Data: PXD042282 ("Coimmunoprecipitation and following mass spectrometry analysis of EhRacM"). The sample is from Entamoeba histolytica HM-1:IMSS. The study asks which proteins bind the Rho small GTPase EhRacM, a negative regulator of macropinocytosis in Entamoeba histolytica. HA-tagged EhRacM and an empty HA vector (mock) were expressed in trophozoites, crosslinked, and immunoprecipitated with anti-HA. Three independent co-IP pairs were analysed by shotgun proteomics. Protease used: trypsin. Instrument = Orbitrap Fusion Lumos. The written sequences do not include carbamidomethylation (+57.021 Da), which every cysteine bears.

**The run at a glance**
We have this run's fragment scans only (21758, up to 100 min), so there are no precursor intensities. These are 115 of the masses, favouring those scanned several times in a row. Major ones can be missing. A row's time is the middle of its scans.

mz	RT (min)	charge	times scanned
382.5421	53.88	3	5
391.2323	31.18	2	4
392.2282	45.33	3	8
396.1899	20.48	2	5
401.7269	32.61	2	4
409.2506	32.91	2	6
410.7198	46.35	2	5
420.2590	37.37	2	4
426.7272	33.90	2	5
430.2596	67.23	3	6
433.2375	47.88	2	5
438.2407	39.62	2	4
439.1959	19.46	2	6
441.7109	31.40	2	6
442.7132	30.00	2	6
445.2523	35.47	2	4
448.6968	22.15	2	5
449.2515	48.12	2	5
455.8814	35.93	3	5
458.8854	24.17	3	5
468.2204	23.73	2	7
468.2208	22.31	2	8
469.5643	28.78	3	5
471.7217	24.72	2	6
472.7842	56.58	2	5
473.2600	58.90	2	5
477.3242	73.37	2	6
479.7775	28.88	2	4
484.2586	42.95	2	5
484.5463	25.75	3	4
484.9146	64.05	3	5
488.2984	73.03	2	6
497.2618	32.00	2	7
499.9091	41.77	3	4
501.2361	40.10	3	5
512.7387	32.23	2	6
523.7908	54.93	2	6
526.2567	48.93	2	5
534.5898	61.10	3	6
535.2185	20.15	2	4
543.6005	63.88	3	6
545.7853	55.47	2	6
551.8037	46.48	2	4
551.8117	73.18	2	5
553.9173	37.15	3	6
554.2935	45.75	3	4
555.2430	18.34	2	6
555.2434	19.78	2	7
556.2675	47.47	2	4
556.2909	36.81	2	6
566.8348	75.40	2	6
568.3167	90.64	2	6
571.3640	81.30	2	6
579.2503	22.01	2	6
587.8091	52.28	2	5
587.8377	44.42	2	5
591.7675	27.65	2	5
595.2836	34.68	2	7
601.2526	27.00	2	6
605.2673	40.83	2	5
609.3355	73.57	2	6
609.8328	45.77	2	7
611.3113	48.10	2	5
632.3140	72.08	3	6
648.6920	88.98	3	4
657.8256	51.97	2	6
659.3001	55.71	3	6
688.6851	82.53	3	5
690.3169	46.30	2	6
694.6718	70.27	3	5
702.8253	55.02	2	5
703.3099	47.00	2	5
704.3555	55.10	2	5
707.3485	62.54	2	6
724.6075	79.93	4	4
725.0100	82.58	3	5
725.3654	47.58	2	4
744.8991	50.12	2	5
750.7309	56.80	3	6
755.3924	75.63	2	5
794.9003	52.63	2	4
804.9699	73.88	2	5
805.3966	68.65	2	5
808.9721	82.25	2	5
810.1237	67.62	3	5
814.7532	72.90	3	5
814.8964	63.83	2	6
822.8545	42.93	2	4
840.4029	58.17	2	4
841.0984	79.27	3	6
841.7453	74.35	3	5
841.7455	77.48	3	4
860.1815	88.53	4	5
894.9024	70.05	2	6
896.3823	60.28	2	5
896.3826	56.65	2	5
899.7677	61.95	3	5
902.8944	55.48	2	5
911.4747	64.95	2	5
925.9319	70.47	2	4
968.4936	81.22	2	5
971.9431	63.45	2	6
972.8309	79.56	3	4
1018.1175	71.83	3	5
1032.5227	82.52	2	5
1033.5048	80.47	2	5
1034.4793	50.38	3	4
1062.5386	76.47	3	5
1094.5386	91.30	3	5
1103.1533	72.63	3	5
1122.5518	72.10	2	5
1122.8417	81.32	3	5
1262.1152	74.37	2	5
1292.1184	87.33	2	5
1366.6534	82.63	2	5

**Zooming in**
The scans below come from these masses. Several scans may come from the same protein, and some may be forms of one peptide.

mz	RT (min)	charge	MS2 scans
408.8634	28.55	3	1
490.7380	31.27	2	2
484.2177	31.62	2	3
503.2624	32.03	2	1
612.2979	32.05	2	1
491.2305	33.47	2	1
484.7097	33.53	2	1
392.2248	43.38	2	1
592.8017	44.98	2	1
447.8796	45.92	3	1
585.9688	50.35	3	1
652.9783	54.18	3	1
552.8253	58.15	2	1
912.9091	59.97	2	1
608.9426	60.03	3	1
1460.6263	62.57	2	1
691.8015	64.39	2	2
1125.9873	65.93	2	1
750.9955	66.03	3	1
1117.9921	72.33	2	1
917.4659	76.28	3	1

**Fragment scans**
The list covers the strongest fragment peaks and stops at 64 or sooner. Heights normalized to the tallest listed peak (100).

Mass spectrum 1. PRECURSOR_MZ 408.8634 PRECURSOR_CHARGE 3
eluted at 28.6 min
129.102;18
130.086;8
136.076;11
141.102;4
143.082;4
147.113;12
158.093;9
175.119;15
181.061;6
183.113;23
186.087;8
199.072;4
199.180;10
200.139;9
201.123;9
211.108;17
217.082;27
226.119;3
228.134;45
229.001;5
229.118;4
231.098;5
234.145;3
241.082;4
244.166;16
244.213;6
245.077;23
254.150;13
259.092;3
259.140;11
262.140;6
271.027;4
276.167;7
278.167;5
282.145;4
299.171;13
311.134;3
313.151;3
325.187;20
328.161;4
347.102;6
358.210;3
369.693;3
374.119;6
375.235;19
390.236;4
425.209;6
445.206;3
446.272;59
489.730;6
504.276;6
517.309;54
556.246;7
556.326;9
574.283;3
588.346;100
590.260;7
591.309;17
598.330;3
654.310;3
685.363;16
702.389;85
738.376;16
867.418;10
Matched peaks: 147.113 y1, 262.140 y2, 390.236 y3, 504.276 y4, 591.309 y5, 738.376 y6, 369.693 y6++, 867.418 y7, 556.246 y9++, 229.118 b2, 129.102 y1-H2O, 130.086 y1-NH3, 574.283 y5-NH3, 425.209 y7-H2O++, 489.730 y8-H2O++, 211.108 b2-H2O, 201.123 a2
Leading candidate: LDEEFSNKDK [0.99]
From: Calreticulin (CRT, P83003)
Probably mixed in: INAAAVTR, charge 2, m/z 408.24; its peaks: 175.119 y1, 228.134 b2, 276.167 y2, 299.171 b3, 375.235 y3, 446.272 y4, 517.309 y5, 588.346 y6, 702.389 y7

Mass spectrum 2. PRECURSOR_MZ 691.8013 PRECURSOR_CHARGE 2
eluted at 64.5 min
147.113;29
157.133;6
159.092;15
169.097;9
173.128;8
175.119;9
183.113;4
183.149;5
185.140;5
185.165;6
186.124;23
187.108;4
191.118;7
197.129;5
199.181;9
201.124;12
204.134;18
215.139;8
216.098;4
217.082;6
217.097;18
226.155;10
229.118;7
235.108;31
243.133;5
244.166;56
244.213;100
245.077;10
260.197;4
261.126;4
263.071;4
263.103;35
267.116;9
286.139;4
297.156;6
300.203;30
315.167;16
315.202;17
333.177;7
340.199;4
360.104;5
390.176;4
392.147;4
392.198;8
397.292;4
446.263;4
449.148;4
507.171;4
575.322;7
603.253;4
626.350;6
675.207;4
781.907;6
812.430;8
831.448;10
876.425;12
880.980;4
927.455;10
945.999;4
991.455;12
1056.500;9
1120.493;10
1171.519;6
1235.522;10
Matched peaks: 147.113 y1, 244.166 y2, 315.202 y3, 575.322 y5, 876.425 y7, 991.455 y8, 1120.493 y9, 1235.522 y10, 263.103 b2, 392.147 b3, 507.171 b4, 226.155 y2-H2O, 626.350 y6-CH4SO, 812.430 y7-CH4SO, 927.455 y8-CH4SO, 1056.500 y9-CH4SO, 1171.519 y10-CH4SO, 235.108 a2, 360.104 internal DED, 449.148 internal WDM(ox), 159.092 W immonium
Leading candidate: FDEDWDM(ox)LAPK [0.99]
From: Calreticulin (CRT, P83003)

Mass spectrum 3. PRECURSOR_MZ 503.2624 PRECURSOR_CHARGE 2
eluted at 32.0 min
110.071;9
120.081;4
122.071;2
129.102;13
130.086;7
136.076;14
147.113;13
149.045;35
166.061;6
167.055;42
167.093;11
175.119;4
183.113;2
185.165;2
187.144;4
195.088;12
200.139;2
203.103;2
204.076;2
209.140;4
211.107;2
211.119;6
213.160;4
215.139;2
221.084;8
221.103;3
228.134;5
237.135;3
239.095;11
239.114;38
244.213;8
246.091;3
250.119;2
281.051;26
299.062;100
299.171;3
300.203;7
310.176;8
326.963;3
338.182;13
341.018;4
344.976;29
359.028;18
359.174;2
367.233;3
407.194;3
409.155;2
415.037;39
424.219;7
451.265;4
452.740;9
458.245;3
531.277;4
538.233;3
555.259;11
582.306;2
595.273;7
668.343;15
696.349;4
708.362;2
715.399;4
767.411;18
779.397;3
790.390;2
Matched peaks: 147.113 y1, 310.176 y2, 424.219 y3, 555.259 y4, 668.343 y5, 767.411 y6, 452.740 y7++, 239.114 b2, 338.182 b3, 451.265 b4, 582.306 b5, 696.349 b6, 129.102 y1-H2O, 130.086 y1-NH3, 407.194 y3-NH3, 538.233 y4-NH3, 221.103 b2-H2O, 211.119 a2, 359.174 internal IMN, 409.155 internal MNY, 458.245 internal VIMN, 110.071 H immonium, 136.076 Y immonium
Leading candidate: THVIMNYK [0.99]
From: Calreticulin (CRT, P83003)

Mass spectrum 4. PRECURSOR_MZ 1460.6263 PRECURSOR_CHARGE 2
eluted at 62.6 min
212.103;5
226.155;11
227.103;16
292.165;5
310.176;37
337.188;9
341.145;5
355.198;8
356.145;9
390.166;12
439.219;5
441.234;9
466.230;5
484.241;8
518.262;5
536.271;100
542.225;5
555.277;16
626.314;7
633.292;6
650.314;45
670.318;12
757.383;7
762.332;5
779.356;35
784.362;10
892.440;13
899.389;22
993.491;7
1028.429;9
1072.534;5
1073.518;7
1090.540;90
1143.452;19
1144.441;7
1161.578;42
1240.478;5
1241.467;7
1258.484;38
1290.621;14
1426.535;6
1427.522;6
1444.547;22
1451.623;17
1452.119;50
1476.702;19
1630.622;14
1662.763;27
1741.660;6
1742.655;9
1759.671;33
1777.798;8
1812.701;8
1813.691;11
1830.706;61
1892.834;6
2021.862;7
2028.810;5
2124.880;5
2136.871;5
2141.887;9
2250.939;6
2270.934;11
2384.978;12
Matched peaks: 310.176 y2, 439.219 y3, 536.271 y4, 650.314 y5, 779.356 y6, 892.440 y7, 993.491 y8, 1090.540 y9, 1161.578 y10, 1290.621 y11, 1476.702 y12, 1662.763 y14, 1777.798 y15, 2021.862 y17, 2136.871 y18, 2250.939 y19, 226.155 b2, 355.198 b3, 484.241 b4, 670.318 b5, 784.362 b6, 899.389 b7, 1028.429 b8, 1143.452 b9, 1258.484 b10, 1444.547 b12, 1630.622 b13, 1759.671 b14, 1830.706 b15, 2028.810 b17, 2141.887 b18, 2270.934 b19, 2384.978 b20, 292.165 y2-H2O, 518.262 y4-H2O, 633.292 y5-NH3, 762.332 y6-NH3, 1072.534 y9-H2O, 1073.518 y9-NH3, 337.188 b3-H2O, 466.230 b4-H2O, 1240.478 b10-H2O, 1241.467 b10-NH3, 1426.535 b12-H2O, 1427.522 b12-NH3, 1741.660 b14-H2O, 1742.655 b14-NH3, 1812.701 b15-H2O, 1813.691 b15-NH3, 2124.880 b18-NH3, 1451.623 prec-H2O++, 1452.119 prec-NH3++, 212.103 internal NP, 227.103 internal PE, 341.145 internal ENP, 356.145 internal PEE, 390.166 internal PEY, 441.234 internal PTIE, 542.225 internal PEEW, 555.277 internal PTIEN
Leading candidate: KPEEWNDEDDGEWEAPTIENPEYK [0.99]
From: Calreticulin (CRT, P83003)

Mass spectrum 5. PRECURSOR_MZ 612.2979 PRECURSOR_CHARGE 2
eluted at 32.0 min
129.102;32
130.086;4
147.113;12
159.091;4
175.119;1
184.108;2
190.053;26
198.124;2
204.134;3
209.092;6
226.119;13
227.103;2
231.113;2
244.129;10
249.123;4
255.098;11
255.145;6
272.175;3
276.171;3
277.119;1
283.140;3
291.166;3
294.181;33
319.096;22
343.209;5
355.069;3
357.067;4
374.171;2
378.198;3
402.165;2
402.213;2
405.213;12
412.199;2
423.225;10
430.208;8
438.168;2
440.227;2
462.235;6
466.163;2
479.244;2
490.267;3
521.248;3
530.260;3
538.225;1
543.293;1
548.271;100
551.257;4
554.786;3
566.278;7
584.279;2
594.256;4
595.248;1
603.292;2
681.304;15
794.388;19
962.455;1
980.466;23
Matched peaks: 147.113 y1, 204.134 y2, 291.166 y3, 378.198 y4, 479.244 y5, 566.278 y6, 681.304 y7, 794.388 y8, 980.466 y9, 554.786 y10++, 244.129 b2, 430.208 b3, 543.293 b4, 129.102 y1-H2O, 130.086 y1-NH3, 548.271 y6-H2O, 962.455 y9-H2O, 226.119 b2-H2O, 227.103 b2-NH3, 412.199 b3-H2O, 402.213 a3, 603.292 prec-H2O++, 159.091 W immonium
Leading candidate: DKWIDSTSSGK [0.99]
From: Calreticulin (CRT, P83003)

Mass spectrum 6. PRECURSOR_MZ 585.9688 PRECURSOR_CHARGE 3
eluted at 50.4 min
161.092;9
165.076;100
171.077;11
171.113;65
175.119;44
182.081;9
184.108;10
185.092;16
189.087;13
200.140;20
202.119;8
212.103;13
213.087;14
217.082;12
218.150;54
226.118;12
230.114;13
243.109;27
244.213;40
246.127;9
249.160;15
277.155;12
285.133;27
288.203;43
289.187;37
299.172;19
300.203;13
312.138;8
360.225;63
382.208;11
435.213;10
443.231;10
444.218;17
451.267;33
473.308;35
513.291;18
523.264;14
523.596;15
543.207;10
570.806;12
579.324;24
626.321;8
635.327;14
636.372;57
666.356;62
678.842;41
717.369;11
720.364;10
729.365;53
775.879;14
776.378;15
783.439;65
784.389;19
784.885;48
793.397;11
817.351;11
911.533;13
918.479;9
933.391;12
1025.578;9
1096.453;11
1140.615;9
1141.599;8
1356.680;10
Matched peaks: 218.150 y2, 289.187 y3, 360.225 y4, 473.308 y5, 636.372 y6, 783.439 y7, 911.533 y8, 1025.578 y9, 513.291 y9++, 1140.615 y10, 570.806 y10++, 635.327 y11++, 1356.680 y12, 678.842 y12++, 729.365 y13++, 793.397 y14++, 171.113 b2, 299.172 b3, 200.140 y2-H2O, 626.321 y11-H2O++, 720.364 y13-H2O++, 784.389 y14-H2O++, 784.885 y14-NH3++, 382.208 b4-H2O, 161.092 internal TS-CO, 171.077 internal TS-H2O, 189.087 internal TS, 202.119 internal QT-CO, 212.103 internal QT-H2O, 217.082 internal SE, 230.114 internal QT, 249.160 internal YI-CO, 277.155 internal YI
Leading candidate: GLQTSEDNKFYIAAAK [0.99]
From: Calreticulin (CRT, P83003)

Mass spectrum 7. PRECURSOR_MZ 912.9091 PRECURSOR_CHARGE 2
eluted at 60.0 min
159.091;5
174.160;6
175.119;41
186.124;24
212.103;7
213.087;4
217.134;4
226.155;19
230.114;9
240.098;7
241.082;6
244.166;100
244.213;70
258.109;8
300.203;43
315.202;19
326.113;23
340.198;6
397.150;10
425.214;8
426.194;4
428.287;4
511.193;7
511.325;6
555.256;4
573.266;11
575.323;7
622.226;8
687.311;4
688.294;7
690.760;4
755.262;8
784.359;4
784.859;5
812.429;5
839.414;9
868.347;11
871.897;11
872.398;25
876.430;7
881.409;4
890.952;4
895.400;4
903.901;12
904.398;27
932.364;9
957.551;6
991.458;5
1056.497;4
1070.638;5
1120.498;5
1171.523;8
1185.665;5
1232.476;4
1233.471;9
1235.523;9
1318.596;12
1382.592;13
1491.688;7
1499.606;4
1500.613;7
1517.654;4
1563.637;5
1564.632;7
Against scan 2, this peptide measures about 442.22 Da heavier. Recurring here: that scan's y2, y3, y5, y7, y8, y9 and y10.
Matched peaks: 244.166 y2, 315.202 y3, 428.287 y4, 575.323 y5, 876.430 y7, 991.458 y8, 1120.498 y9, 1235.523 y10, 1382.592 y11, 784.359 y13++, 258.109 b2, 226.155 y2-H2O, 511.325 y5-CH4SO, 812.429 y7-CH4SO, 1056.497 y9-CH4SO, 1171.523 y10-CH4SO, 1318.596 y11-CH4SO, 240.098 b2-H2O, 241.082 b2-NH3, 425.214 b4-H2O, 426.194 b4-NH3, 573.266 b5-NH3, 687.311 b6-H2O, 688.294 b6-NH3, 932.364 b8-NH3, 1232.476 b10-H2O, 1233.471 b10-NH3, 690.760 b11-NH3++, 1517.654 b13-CH4SO, 1563.637 b13-H2O, 1564.632 b13-NH3, 230.114 a2, 903.901 prec-H2O++, 904.398 prec-NH3++, 186.124 internal GK, 159.091 W immonium, 784.859 y13++ isotope
Leading candidate: QEGKFDEDWDM(ox)LAPK [0.99]
From: Calreticulin (CRT, P83003)

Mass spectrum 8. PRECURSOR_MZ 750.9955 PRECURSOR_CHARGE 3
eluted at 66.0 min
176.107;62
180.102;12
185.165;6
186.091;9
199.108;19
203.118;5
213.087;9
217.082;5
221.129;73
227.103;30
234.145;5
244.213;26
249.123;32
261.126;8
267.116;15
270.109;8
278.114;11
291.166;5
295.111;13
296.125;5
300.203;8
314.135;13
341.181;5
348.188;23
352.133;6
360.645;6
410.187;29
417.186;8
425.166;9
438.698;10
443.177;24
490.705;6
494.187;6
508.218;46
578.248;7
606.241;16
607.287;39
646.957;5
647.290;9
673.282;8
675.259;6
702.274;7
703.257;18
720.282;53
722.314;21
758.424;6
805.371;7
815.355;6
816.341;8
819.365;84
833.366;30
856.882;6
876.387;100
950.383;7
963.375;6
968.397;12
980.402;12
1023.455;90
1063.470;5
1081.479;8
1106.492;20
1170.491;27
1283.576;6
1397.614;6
Matched peaks: 234.145 y2, 291.166 y3, 348.188 y4, 508.218 y5, 607.287 y6, 722.314 y7, 819.365 y8, 410.187 y8++, 876.387 y9, 438.698 y9++, 1023.455 y10, 1170.491 y11, 1283.576 y12, 1397.614 y13, 249.123 b2, 968.397 b8, 1081.479 b9, 1106.492 y11-CH4SO, 673.282 b6-H2O, 950.383 b8-H2O, 1063.470 b9-H2O, 221.129 a2, 199.108 internal TP, 213.087 internal PD, 217.082 internal ES, 227.103 internal PE, 261.126 internal IM(ox), 267.116 internal M(ox)F-CO, 270.109 internal GPD, 278.114 internal YN, 295.111 internal M(ox)F, 296.125 internal PES-H2O, 314.135 internal PES, 352.133 internal M(ox)FG, 443.177 internal PESE, 494.187 internal SEYN, 606.241 internal PESEY, 720.282 internal PESEYN
Leading candidate: FTPESEYNIM(ox)FGPDVCGGSK [0.99]
From: Calreticulin (CRT, P83003)

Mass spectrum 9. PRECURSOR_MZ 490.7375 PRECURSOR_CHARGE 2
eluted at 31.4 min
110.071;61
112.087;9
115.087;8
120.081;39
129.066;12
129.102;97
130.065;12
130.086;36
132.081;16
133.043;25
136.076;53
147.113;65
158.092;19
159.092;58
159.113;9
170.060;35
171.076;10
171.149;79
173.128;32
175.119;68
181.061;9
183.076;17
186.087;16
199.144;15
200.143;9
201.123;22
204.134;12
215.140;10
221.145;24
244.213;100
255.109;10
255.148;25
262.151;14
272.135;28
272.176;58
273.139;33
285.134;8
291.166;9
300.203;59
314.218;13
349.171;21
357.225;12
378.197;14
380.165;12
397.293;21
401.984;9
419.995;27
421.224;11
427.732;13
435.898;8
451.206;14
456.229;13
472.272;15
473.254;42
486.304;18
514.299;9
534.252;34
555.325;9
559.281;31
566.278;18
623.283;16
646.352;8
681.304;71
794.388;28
Compared with scan 5, this peptide measures about 243.12 Da lighter. The peaks in common include scan 5's y1, y2, y3, y4, y6, y7 and y8.
Matched peaks: 147.113 y1, 204.134 y2, 291.166 y3, 378.197 y4, 566.278 y6, 681.304 y7, 794.388 y8, 129.102 y1-H2O, 130.086 y1-NH3, 272.176 a2, 159.092 W immonium
Leading candidate: WIDSTSSGK [0.99]
From: Calreticulin (CRT, P83003)

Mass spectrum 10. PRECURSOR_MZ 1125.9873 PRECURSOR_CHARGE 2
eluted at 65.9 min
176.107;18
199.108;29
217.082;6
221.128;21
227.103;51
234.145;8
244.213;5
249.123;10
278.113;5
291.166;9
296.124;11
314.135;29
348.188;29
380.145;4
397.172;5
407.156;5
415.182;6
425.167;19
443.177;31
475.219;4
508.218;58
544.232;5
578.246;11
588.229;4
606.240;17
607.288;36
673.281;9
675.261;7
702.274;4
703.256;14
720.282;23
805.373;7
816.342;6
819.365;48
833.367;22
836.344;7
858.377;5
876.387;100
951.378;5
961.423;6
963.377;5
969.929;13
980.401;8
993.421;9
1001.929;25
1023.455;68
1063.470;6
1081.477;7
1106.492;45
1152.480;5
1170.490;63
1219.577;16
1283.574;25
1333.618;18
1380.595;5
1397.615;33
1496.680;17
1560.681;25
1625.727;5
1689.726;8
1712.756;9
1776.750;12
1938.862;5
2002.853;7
Same neutral mass as scan 8, at another charge and at about the same time. Recurring here: scan 8's y5, y6, y8, y9, y10, y11, y12 and y13.
Matched peaks: 234.145 y2, 291.166 y3, 348.188 y4, 508.218 y5, 607.288 y6, 819.365 y8, 876.387 y9, 1023.455 y10, 1170.490 y11, 1283.574 y12, 1397.615 y13, 1560.681 y14, 1689.726 y15, 1776.750 y16, 2002.853 y18, 1001.929 y18++, 249.123 b2, 475.219 b4, 1081.477 b9, 858.377 y9-H2O, 1106.492 y11-CH4SO, 1152.480 y11-H2O, 1219.577 y12-CH4SO, 1333.618 y13-CH4SO, 1380.595 y13-NH3, 1496.680 y14-CH4SO, 1625.727 y15-CH4SO, 1712.756 y16-CH4SO, 1938.862 y18-CH4SO, 969.929 y18-CH4SO++, 993.421 y18-NH3++, 673.281 b6-H2O, 836.344 b7-H2O, 951.378 b8-NH3, 1063.470 b9-H2O, 221.128 a2, 199.108 internal TP, 217.082 internal ES, 227.103 internal PE, 278.113 internal YN, 296.124 internal PES-H2O, 314.135 internal PES, 380.145 internal SEY, 407.156 internal EYN, 415.182 internal TPES, 443.177 internal PESE, 606.240 internal PESEY, 720.282 internal PESEYN
Leading candidate: FTPESEYNIM(ox)FGPDVCGGSK [0.99]
From: Calreticulin (CRT, P83003)

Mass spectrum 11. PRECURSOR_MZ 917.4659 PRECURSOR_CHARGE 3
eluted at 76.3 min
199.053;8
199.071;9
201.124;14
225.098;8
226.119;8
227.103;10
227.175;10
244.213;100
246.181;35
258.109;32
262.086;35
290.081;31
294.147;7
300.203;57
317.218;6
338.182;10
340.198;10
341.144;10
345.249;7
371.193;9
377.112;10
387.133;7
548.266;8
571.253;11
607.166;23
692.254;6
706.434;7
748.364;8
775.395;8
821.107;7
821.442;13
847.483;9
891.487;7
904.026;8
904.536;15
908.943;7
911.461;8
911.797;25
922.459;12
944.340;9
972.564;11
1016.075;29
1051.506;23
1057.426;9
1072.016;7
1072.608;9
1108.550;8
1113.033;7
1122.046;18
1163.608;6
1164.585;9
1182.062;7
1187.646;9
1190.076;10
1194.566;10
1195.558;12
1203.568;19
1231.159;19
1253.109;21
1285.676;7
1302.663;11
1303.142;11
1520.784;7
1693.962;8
Matched peaks: 246.181 y2, 345.249 y3, 1693.962 y14, 847.483 y14++, 904.026 y15++, 972.564 y16++, 1016.075 y17++, 1072.608 y18++, 1187.646 y20++, 1231.159 y21++, 821.107 y21+++, 290.081 b2, 377.112 b3, 607.166 b5, 944.340 b8, 1057.426 b9, 908.943 b15++, 1122.046 b19++, 1203.568 b20++, 1253.109 b21++, 1113.033 b19-H2O++, 1194.566 b20-H2O++, 262.086 a2, 911.461 prec-H2O+++, 911.797 prec-NH3+++, 201.124 internal IS, 225.098 internal SH, 227.175 internal LI, 338.182 internal ISH, 821.442 y21+++ isotope
Leading candidate: CESDDISHLYTLIIRPNNTYVVK [0.99]
From: Calreticulin (CRT, P83003)
Probably mixed in: DAAISAGAPENCIQWIEFGGIEASNK, charge 3, m/z 916.77; its peaks: 258.109 b3, 371.193 b4, 548.266 y5, 775.395 y8, 922.459 y9, 1051.506 y10, 1164.585 y11

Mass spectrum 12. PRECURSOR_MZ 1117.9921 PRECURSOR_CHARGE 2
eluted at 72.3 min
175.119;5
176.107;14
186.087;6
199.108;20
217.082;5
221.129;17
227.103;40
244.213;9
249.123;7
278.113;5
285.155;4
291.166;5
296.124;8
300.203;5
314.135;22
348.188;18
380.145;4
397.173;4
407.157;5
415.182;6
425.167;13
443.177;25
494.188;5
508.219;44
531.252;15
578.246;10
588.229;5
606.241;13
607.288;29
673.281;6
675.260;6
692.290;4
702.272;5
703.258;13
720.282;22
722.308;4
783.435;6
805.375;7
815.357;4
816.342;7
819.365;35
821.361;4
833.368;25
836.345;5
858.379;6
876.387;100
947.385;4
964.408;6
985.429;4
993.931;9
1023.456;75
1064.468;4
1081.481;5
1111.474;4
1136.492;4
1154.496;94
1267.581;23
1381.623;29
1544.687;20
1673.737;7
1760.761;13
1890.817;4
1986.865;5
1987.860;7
Compared with scan 10, the neutral mass is about 15.99 Da lighter. Recurring here: that scan's b9, y3, y4, y5, y6, y8, y9 and y10. Shifted by that mass: that scan's y11 to 1154.496, y12 to 1267.581, y13 to 1381.623, y14 to 1544.687, y15 to 1673.737.
Matched peaks: 291.166 y3, 348.188 y4, 508.219 y5, 607.288 y6, 722.308 y7, 819.365 y8, 876.387 y9, 1023.456 y10, 1154.496 y11, 1267.581 y12, 1381.623 y13, 1544.687 y14, 1673.737 y15, 1760.761 y16, 1986.865 y18, 993.931 y18++, 249.123 b2, 1081.481 b9, 858.379 y9-H2O, 1136.492 y11-H2O, 673.281 b6-H2O, 836.345 b7-H2O, 221.129 a2, 199.108 internal TP, 217.082 internal ES, 227.103 internal PE, 278.113 internal YN, 296.124 internal PES-H2O, 314.135 internal PES, 380.145 internal SEY, 407.157 internal EYN, 415.182 internal TPES, 443.177 internal PESE, 494.188 internal SEYN, 606.241 internal PESEY, 720.282 internal PESEYN, 1987.860 y18 isotope
Leading candidate: FTPESEYNIMFGPDVCGGSK [0.99]
From: Calreticulin (CRT, P83003)

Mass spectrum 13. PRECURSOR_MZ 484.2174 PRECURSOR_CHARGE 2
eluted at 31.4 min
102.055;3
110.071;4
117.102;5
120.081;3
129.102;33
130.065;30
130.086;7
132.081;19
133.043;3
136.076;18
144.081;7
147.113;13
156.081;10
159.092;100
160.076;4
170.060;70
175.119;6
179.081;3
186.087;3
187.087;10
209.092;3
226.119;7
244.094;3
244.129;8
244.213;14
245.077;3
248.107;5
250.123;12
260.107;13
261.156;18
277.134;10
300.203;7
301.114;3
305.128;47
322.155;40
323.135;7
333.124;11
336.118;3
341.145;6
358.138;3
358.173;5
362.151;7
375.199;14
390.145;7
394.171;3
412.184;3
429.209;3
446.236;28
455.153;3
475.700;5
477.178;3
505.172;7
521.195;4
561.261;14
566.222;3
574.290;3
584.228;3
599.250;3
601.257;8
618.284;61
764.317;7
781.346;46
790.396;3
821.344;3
Matched peaks: 147.113 y1, 261.156 y2, 375.199 y3, 446.236 y4, 561.261 y5, 618.284 y6, 781.346 y7, 129.102 y1-H2O, 130.086 y1-NH3, 244.129 y2-NH3, 358.173 y3-NH3, 429.209 y4-NH3, 601.257 y6-NH3, 764.317 y7-NH3, 322.155 a2, 475.700 prec-NH3++, 186.087 internal AN, 244.094 internal GDA, 301.114 internal DAN, 336.118 internal YGD, 358.138 internal GDAN, 136.076 Y immonium, 159.092 W immonium
Leading candidate: WYGDANNK [0.99]
From: Calreticulin (CRT, P83003)

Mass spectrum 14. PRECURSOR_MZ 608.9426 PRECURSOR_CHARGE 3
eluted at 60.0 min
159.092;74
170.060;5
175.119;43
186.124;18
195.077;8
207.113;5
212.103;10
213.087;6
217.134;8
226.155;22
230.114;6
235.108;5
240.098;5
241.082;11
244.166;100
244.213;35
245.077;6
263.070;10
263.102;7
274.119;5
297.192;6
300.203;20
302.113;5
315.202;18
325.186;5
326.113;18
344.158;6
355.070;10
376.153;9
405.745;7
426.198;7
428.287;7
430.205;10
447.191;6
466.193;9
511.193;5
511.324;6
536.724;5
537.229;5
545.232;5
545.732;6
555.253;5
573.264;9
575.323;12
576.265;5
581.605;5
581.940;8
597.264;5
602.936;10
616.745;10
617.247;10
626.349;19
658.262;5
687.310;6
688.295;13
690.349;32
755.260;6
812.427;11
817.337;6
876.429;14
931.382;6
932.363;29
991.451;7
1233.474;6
The same neutral mass as scan 7, in a different charge state and at about the same time. Shared peaks include scan 7's y2, y3, y4, y5, y7 and y8.
Matched peaks: 244.166 y2, 315.202 y3, 428.287 y4, 575.323 y5, 690.349 y6, 876.429 y7, 991.451 y8, 226.155 y2-H2O, 297.192 y3-H2O, 511.324 y5-CH4SO, 626.349 y6-CH4SO, 812.427 y7-CH4SO, 430.205 y7-NH3++, 240.098 b2-H2O, 241.082 b2-NH3, 426.198 b4-NH3, 573.264 b5-NH3, 687.310 b6-H2O, 688.295 b6-NH3, 344.158 b6-H2O++, 817.337 b7-NH3, 931.382 b8-H2O, 932.363 b8-NH3, 466.193 b8-H2O++, 1233.474 b10-NH3, 616.745 b10-H2O++, 230.114 a2, 602.936 prec-H2O+++, 186.124 internal GK, 235.108 internal FD-CO, 245.077 internal DE, 263.070 internal DM(ox), 263.102 internal FD, 274.119 internal DW-CO, 302.113 internal DW, 376.153 internal DM(ox)L, 447.191 internal DM(ox)LA, 159.092 W immonium, 617.247 b10-H2O++ isotope
Leading candidate: QEGKFDEDWDM(ox)LAPK [0.99]
From: Calreticulin (CRT, P83003)

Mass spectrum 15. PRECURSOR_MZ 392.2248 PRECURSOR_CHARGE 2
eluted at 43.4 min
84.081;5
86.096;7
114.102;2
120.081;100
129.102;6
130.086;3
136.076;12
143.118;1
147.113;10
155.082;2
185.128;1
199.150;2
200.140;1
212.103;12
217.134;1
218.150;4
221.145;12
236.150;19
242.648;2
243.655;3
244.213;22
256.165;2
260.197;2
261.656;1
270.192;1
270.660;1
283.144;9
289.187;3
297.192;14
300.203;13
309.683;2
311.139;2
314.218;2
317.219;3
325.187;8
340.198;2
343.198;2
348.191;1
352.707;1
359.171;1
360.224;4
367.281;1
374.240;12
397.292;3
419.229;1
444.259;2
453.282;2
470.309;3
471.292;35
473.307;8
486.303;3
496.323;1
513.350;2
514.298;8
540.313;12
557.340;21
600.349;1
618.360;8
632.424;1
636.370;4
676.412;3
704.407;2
Compared with scan 6, the neutral mass is about 972.45 Da lighter. The peaks in common include scan 6's y2, y3, y4, y5 and y6.
Matched peaks: 147.113 y1, 218.150 y2, 289.187 y3, 360.224 y4, 473.307 y5, 636.370 y6, 311.139 b2, 129.102 y1-H2O, 130.086 y1-NH3, 200.140 y2-H2O, 343.198 y4-NH3, 283.144 a2, 256.165 internal IAA, 348.191 internal YIA, 419.229 internal YIAA, 84.081 K-NH3 immonium, 86.096 L/I immonium, 120.081 F immonium, 136.076 Y immonium
Leading candidate: FYIAAAK [0.99]
From: Calreticulin (CRT, P83003)

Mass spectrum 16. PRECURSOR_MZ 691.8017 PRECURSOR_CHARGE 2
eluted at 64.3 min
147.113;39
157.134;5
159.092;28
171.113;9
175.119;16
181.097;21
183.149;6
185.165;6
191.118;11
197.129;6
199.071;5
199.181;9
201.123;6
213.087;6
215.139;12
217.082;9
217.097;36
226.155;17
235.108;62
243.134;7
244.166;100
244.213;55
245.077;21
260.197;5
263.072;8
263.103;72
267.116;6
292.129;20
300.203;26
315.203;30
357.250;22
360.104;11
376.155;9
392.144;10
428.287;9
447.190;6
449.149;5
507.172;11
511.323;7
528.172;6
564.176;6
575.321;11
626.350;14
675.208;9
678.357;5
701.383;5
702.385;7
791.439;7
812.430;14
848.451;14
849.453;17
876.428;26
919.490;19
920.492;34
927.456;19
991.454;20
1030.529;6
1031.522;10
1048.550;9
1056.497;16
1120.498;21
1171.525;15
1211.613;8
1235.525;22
The same precursor as scan 2 and at about the same time. The peaks in common include scan 2's y1, y2, y3, y5, y7, y8, y9 and y10.
Matched peaks: 147.113 y1, 244.166 y2, 315.203 y3, 428.287 y4, 575.321 y5, 876.428 y7, 991.454 y8, 1120.498 y9, 1235.525 y10, 263.103 b2, 392.144 b3, 507.172 b4, 226.155 y2-H2O, 511.323 y5-CH4SO, 626.350 y6-CH4SO, 812.430 y7-CH4SO, 927.456 y8-CH4SO, 1056.497 y9-CH4SO, 1171.525 y10-CH4SO, 235.108 a2, 217.082 internal DE-CO, 245.077 internal DE, 263.072 internal DM(ox), 360.104 internal DED, 376.155 internal DM(ox)L, 447.190 internal DM(ox)LA, 449.149 internal WDM(ox), 564.176 internal DWDM(ox), 159.092 W immonium
Leading candidate: FDEDWDM(ox)LAPK [0.99]
From: Calreticulin (CRT, P83003)

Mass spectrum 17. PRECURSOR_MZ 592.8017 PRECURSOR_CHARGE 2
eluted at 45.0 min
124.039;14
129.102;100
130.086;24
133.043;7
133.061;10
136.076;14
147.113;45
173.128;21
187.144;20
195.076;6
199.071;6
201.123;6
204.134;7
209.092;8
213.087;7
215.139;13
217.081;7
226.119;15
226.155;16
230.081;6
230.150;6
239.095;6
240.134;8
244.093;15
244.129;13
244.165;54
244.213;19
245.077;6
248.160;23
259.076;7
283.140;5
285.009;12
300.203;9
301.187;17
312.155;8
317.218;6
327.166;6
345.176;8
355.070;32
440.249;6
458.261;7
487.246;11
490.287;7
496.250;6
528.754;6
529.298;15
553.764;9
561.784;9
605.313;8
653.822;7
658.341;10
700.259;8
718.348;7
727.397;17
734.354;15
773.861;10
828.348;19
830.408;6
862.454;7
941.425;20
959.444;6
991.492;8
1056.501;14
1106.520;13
Matched peaks: 147.113 y1, 244.165 y2, 830.408 y7, 959.444 y8, 1056.501 y9, 528.754 y9++, 226.155 b2, 828.348 b7, 941.425 b8, 129.102 y1-H2O, 130.086 y1-NH3, 700.259 internal PEGWDD
Leading candidate: KPEGWDDIPK [0.99]
From: Calreticulin (CRT, P83003)

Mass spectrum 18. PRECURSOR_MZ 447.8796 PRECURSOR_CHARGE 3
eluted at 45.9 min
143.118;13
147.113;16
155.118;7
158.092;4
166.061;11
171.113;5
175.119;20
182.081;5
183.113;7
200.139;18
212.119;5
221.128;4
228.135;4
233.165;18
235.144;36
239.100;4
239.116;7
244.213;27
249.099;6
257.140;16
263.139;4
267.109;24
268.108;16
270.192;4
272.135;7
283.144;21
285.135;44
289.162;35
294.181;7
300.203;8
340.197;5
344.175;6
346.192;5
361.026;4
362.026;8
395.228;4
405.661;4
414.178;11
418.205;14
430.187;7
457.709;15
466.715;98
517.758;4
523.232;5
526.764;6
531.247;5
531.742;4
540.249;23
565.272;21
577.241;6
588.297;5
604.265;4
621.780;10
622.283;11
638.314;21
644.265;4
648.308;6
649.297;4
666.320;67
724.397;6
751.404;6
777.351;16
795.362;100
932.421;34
Matched peaks: 175.119 y1, 289.162 y2, 418.205 y3, 565.272 y4, 666.320 y5, 795.362 y6, 932.421 y7, 466.715 y7++, 540.249 y8++, 621.780 y9++, 263.139 b2, 777.351 b6, 158.092 y1-NH3, 272.135 y2-NH3, 648.308 y5-H2O, 649.297 y5-NH3, 457.709 y7-H2O++, 531.247 y8-H2O++, 235.144 a2, 239.116 internal HE-CO, 249.099 internal HE-H2O, 257.140 internal FH-CO, 267.109 internal HE, 285.135 internal FH, 414.178 internal FHE, 577.241 internal YFHE, 622.283 y9++ isotope
Leading candidate: VYFHETFENR [0.99]
From: Calreticulin (CRT, P83003)

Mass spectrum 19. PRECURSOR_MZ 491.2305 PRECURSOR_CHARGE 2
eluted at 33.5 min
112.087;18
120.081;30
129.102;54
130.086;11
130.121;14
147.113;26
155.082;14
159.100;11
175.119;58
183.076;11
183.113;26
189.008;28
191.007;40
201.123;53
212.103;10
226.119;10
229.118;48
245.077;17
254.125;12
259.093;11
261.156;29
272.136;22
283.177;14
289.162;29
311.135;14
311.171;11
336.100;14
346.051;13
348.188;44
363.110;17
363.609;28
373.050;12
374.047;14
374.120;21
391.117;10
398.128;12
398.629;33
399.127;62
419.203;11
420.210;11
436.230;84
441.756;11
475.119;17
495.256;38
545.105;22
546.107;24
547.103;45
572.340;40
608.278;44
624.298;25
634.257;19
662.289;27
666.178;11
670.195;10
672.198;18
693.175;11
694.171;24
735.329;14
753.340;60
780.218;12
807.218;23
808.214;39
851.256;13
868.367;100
Relative to scan 1, this peptide measures about 243.12 Da lighter. Recurring here: scan 1's b2 and y1. Moved by the same mass: scan 1's y4 to 261.156 (y2 here), y5 to 348.188 (y3 here), y6 to 495.256 (y4 here), y7 to 624.298 (y5 here).
Matched peaks: 147.113 y1, 261.156 y2, 348.188 y3, 495.256 y4, 624.298 y5, 753.340 y6, 868.367 y7, 229.118 b2, 129.102 y1-H2O, 130.086 y1-NH3, 735.329 y6-H2O, 201.123 a2, 374.120 internal DEE, 120.081 F immonium
Leading candidate: LDEEFSNK [0.99]
From: Calreticulin (CRT, P83003)

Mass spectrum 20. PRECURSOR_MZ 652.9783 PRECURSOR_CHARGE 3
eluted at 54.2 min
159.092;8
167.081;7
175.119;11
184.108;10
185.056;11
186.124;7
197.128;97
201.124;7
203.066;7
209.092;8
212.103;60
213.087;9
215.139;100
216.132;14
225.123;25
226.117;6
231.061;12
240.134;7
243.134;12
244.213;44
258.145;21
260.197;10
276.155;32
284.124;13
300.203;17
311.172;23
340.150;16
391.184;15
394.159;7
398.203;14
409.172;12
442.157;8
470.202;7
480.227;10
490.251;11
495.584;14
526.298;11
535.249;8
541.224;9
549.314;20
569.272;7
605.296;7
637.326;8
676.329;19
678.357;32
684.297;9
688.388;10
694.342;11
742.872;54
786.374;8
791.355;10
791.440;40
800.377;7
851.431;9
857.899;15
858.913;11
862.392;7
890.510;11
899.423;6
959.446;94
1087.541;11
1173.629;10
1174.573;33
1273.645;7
Matched peaks: 276.155 y2, 391.184 y3, 490.251 y4, 676.329 y5, 791.355 y6, 862.392 y7, 959.446 y8, 480.227 y8++, 1087.541 y9, 1174.573 y10, 1273.645 y11, 637.326 y11++, 694.342 y12++, 742.872 y13++, 857.899 y15++, 243.134 b2, 258.145 y2-H2O, 225.123 b2-H2O, 340.150 b3-H2O, 215.139 a2, 184.108 internal PN-CO, 203.066 internal DD-CO, 212.103 internal PN, 213.087 internal DP, 216.132 internal SK, 231.061 internal DD, 284.124 internal PAD, 311.172 internal PNV, 398.203 internal PNVS, 442.157 internal DDPN, 470.202 internal PADW, 526.298 internal PNVSK, 569.272 internal PADWV, 684.297 internal PADWVD, 159.092 W immonium
Leading candidate: EIDDPNVSKPADWVDEK [0.99]
From: Calreticulin (CRT, P83003)

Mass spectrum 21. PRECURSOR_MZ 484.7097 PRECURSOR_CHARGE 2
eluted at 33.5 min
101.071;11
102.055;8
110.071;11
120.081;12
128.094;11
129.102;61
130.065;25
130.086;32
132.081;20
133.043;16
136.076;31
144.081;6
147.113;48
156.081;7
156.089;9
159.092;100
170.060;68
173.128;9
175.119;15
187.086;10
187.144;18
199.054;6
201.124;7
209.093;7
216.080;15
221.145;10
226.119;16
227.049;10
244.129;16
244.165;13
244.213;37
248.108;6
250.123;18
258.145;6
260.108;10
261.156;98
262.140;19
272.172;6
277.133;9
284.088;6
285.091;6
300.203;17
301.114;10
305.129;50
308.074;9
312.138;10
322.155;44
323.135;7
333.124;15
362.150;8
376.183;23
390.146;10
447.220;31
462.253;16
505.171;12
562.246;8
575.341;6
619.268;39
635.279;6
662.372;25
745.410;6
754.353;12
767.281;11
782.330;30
Compared with scan 13, the neutral mass is about 0.98 Da heavier. Shared peaks include that scan's y1 and y2. Moved by the same mass: that scan's y3 to 376.183, y4 to 447.220, y5 to 562.246, y6 to 619.268, y7 to 782.330.
Matched peaks: 147.113 y1, 261.156 y2, 376.183 y3, 447.220 y4, 562.246 y5, 619.268 y6, 782.330 y7, 129.102 y1-H2O, 130.086 y1-NH3, 244.129 y2-NH3, 322.155 a2, 301.114 internal AN(deam)N, 136.076 Y immonium, 159.092 W immonium
Leading candidate: WYGDAN(deam)NK [0.60]; WYGDANN(deam)K [0.40]
Same sequence; the site is what is uncertain.
From: Calreticulin (CRT, P83003)

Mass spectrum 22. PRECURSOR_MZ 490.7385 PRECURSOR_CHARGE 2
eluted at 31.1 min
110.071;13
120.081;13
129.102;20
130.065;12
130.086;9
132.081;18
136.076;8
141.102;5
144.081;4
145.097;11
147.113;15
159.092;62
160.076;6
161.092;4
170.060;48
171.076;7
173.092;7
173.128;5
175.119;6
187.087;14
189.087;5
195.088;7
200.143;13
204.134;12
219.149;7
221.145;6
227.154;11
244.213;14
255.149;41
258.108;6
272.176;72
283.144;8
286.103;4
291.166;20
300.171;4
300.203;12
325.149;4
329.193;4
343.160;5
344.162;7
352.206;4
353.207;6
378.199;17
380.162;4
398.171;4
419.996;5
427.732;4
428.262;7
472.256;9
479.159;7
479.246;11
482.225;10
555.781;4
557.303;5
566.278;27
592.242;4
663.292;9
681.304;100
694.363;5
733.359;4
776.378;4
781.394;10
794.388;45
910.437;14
The same precursor as scan 9 and at about the same time. The peaks in common include scan 9's y1, y2, y3, y4, y6, y7 and y8.
Matched peaks: 147.113 y1, 204.134 y2, 291.166 y3, 378.199 y4, 479.246 y5, 566.278 y6, 681.304 y7, 794.388 y8, 300.171 b2, 129.102 y1-H2O, 130.086 y1-NH3, 663.292 y7-H2O, 776.378 y8-H2O, 272.176 a2, 482.225 prec-NH3++, 161.092 internal ST-CO, 171.076 internal ST-H2O, 189.087 internal ST, 159.092 W immonium
Leading candidate: WIDSTSSGK [0.99]
From: Calreticulin (CRT, P83003)

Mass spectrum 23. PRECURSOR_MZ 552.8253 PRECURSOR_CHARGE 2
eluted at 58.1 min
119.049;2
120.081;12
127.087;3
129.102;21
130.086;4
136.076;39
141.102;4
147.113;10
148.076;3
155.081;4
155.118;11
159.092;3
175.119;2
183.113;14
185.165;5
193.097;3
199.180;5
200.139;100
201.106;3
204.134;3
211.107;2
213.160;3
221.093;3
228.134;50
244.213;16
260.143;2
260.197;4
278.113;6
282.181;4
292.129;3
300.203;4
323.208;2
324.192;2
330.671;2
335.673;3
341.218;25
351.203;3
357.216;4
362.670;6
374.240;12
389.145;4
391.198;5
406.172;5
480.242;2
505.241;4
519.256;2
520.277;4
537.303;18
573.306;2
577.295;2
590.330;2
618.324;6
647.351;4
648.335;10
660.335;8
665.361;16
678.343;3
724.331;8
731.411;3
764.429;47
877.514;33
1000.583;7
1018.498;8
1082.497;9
Matched peaks: 147.113 y1, 260.197 y2, 374.240 y3, 537.303 y4, 665.361 y5, 764.429 y6, 877.514 y7, 228.134 b2, 341.218 b3, 731.411 b6, 129.102 y1-H2O, 130.086 y1-NH3, 357.216 y3-NH3, 520.277 y4-NH3, 648.335 y5-NH3, 211.107 b2-NH3, 323.208 b3-H2O, 324.192 b3-NH3, 200.139 a2, 185.165 internal IV-CO, 213.160 internal IV, 278.113 internal YN, 292.129 internal QY, 391.198 internal VQY, 406.172 internal QYN, 505.241 internal VQYN, 519.256 internal QYNL, 136.076 Y immonium
Leading candidate: NLIVQYNLK [0.99]
From: Calreticulin (CRT, P83003)

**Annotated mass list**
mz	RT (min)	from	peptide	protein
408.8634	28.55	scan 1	LDEEFSNKDK	CRT
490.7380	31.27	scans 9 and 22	WIDSTSSGK	CRT
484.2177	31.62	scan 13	WYGDANNK	CRT
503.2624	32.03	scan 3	THVIMNYK	CRT
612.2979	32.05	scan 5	DKWIDSTSSGK	CRT
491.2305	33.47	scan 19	LDEEFSNK	CRT
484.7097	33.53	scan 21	WYGDAN(deam)NK (site uncertain)	CRT
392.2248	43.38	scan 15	FYIAAAK	CRT
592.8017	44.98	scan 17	KPEGWDDIPK	CRT
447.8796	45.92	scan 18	VYFHETFENR	CRT
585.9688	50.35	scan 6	GLQTSEDNKFYIAAAK	CRT
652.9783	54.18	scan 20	EIDDPNVSKPADWVDEK	CRT
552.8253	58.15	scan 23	NLIVQYNLK	CRT
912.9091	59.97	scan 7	QEGKFDEDWDM(ox)LAPK	CRT
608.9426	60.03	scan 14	QEGKFDEDWDM(ox)LAPK	CRT
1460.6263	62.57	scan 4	KPEEWNDEDDGEWEAPTIENPEYK	CRT
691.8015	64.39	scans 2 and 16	FDEDWDM(ox)LAPK	CRT
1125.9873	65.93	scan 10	FTPESEYNIM(ox)FGPDVCGGSK	CRT
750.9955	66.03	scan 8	FTPESEYNIM(ox)FGPDVCGGSK	CRT
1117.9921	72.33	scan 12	FTPESEYNIMFGPDVCGGSK	CRT
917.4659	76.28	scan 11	CESDDISHLYTLIIRPNNTYVVK	CRT

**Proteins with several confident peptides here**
- Scans 1, 2, 3, 4, 5, 6, 7, 8, 9, 10, 11, 12, 13, 14, 15, 16, 17, 18, 19, 20, 21, 22 and 23: 17 peptides of Calreticulin (CRT, P83003). These scans cover residues 15-35, 47-89, 115-134, 136-143, 155-177, 184-215, 224-233 and 242-265 of its 389 residues.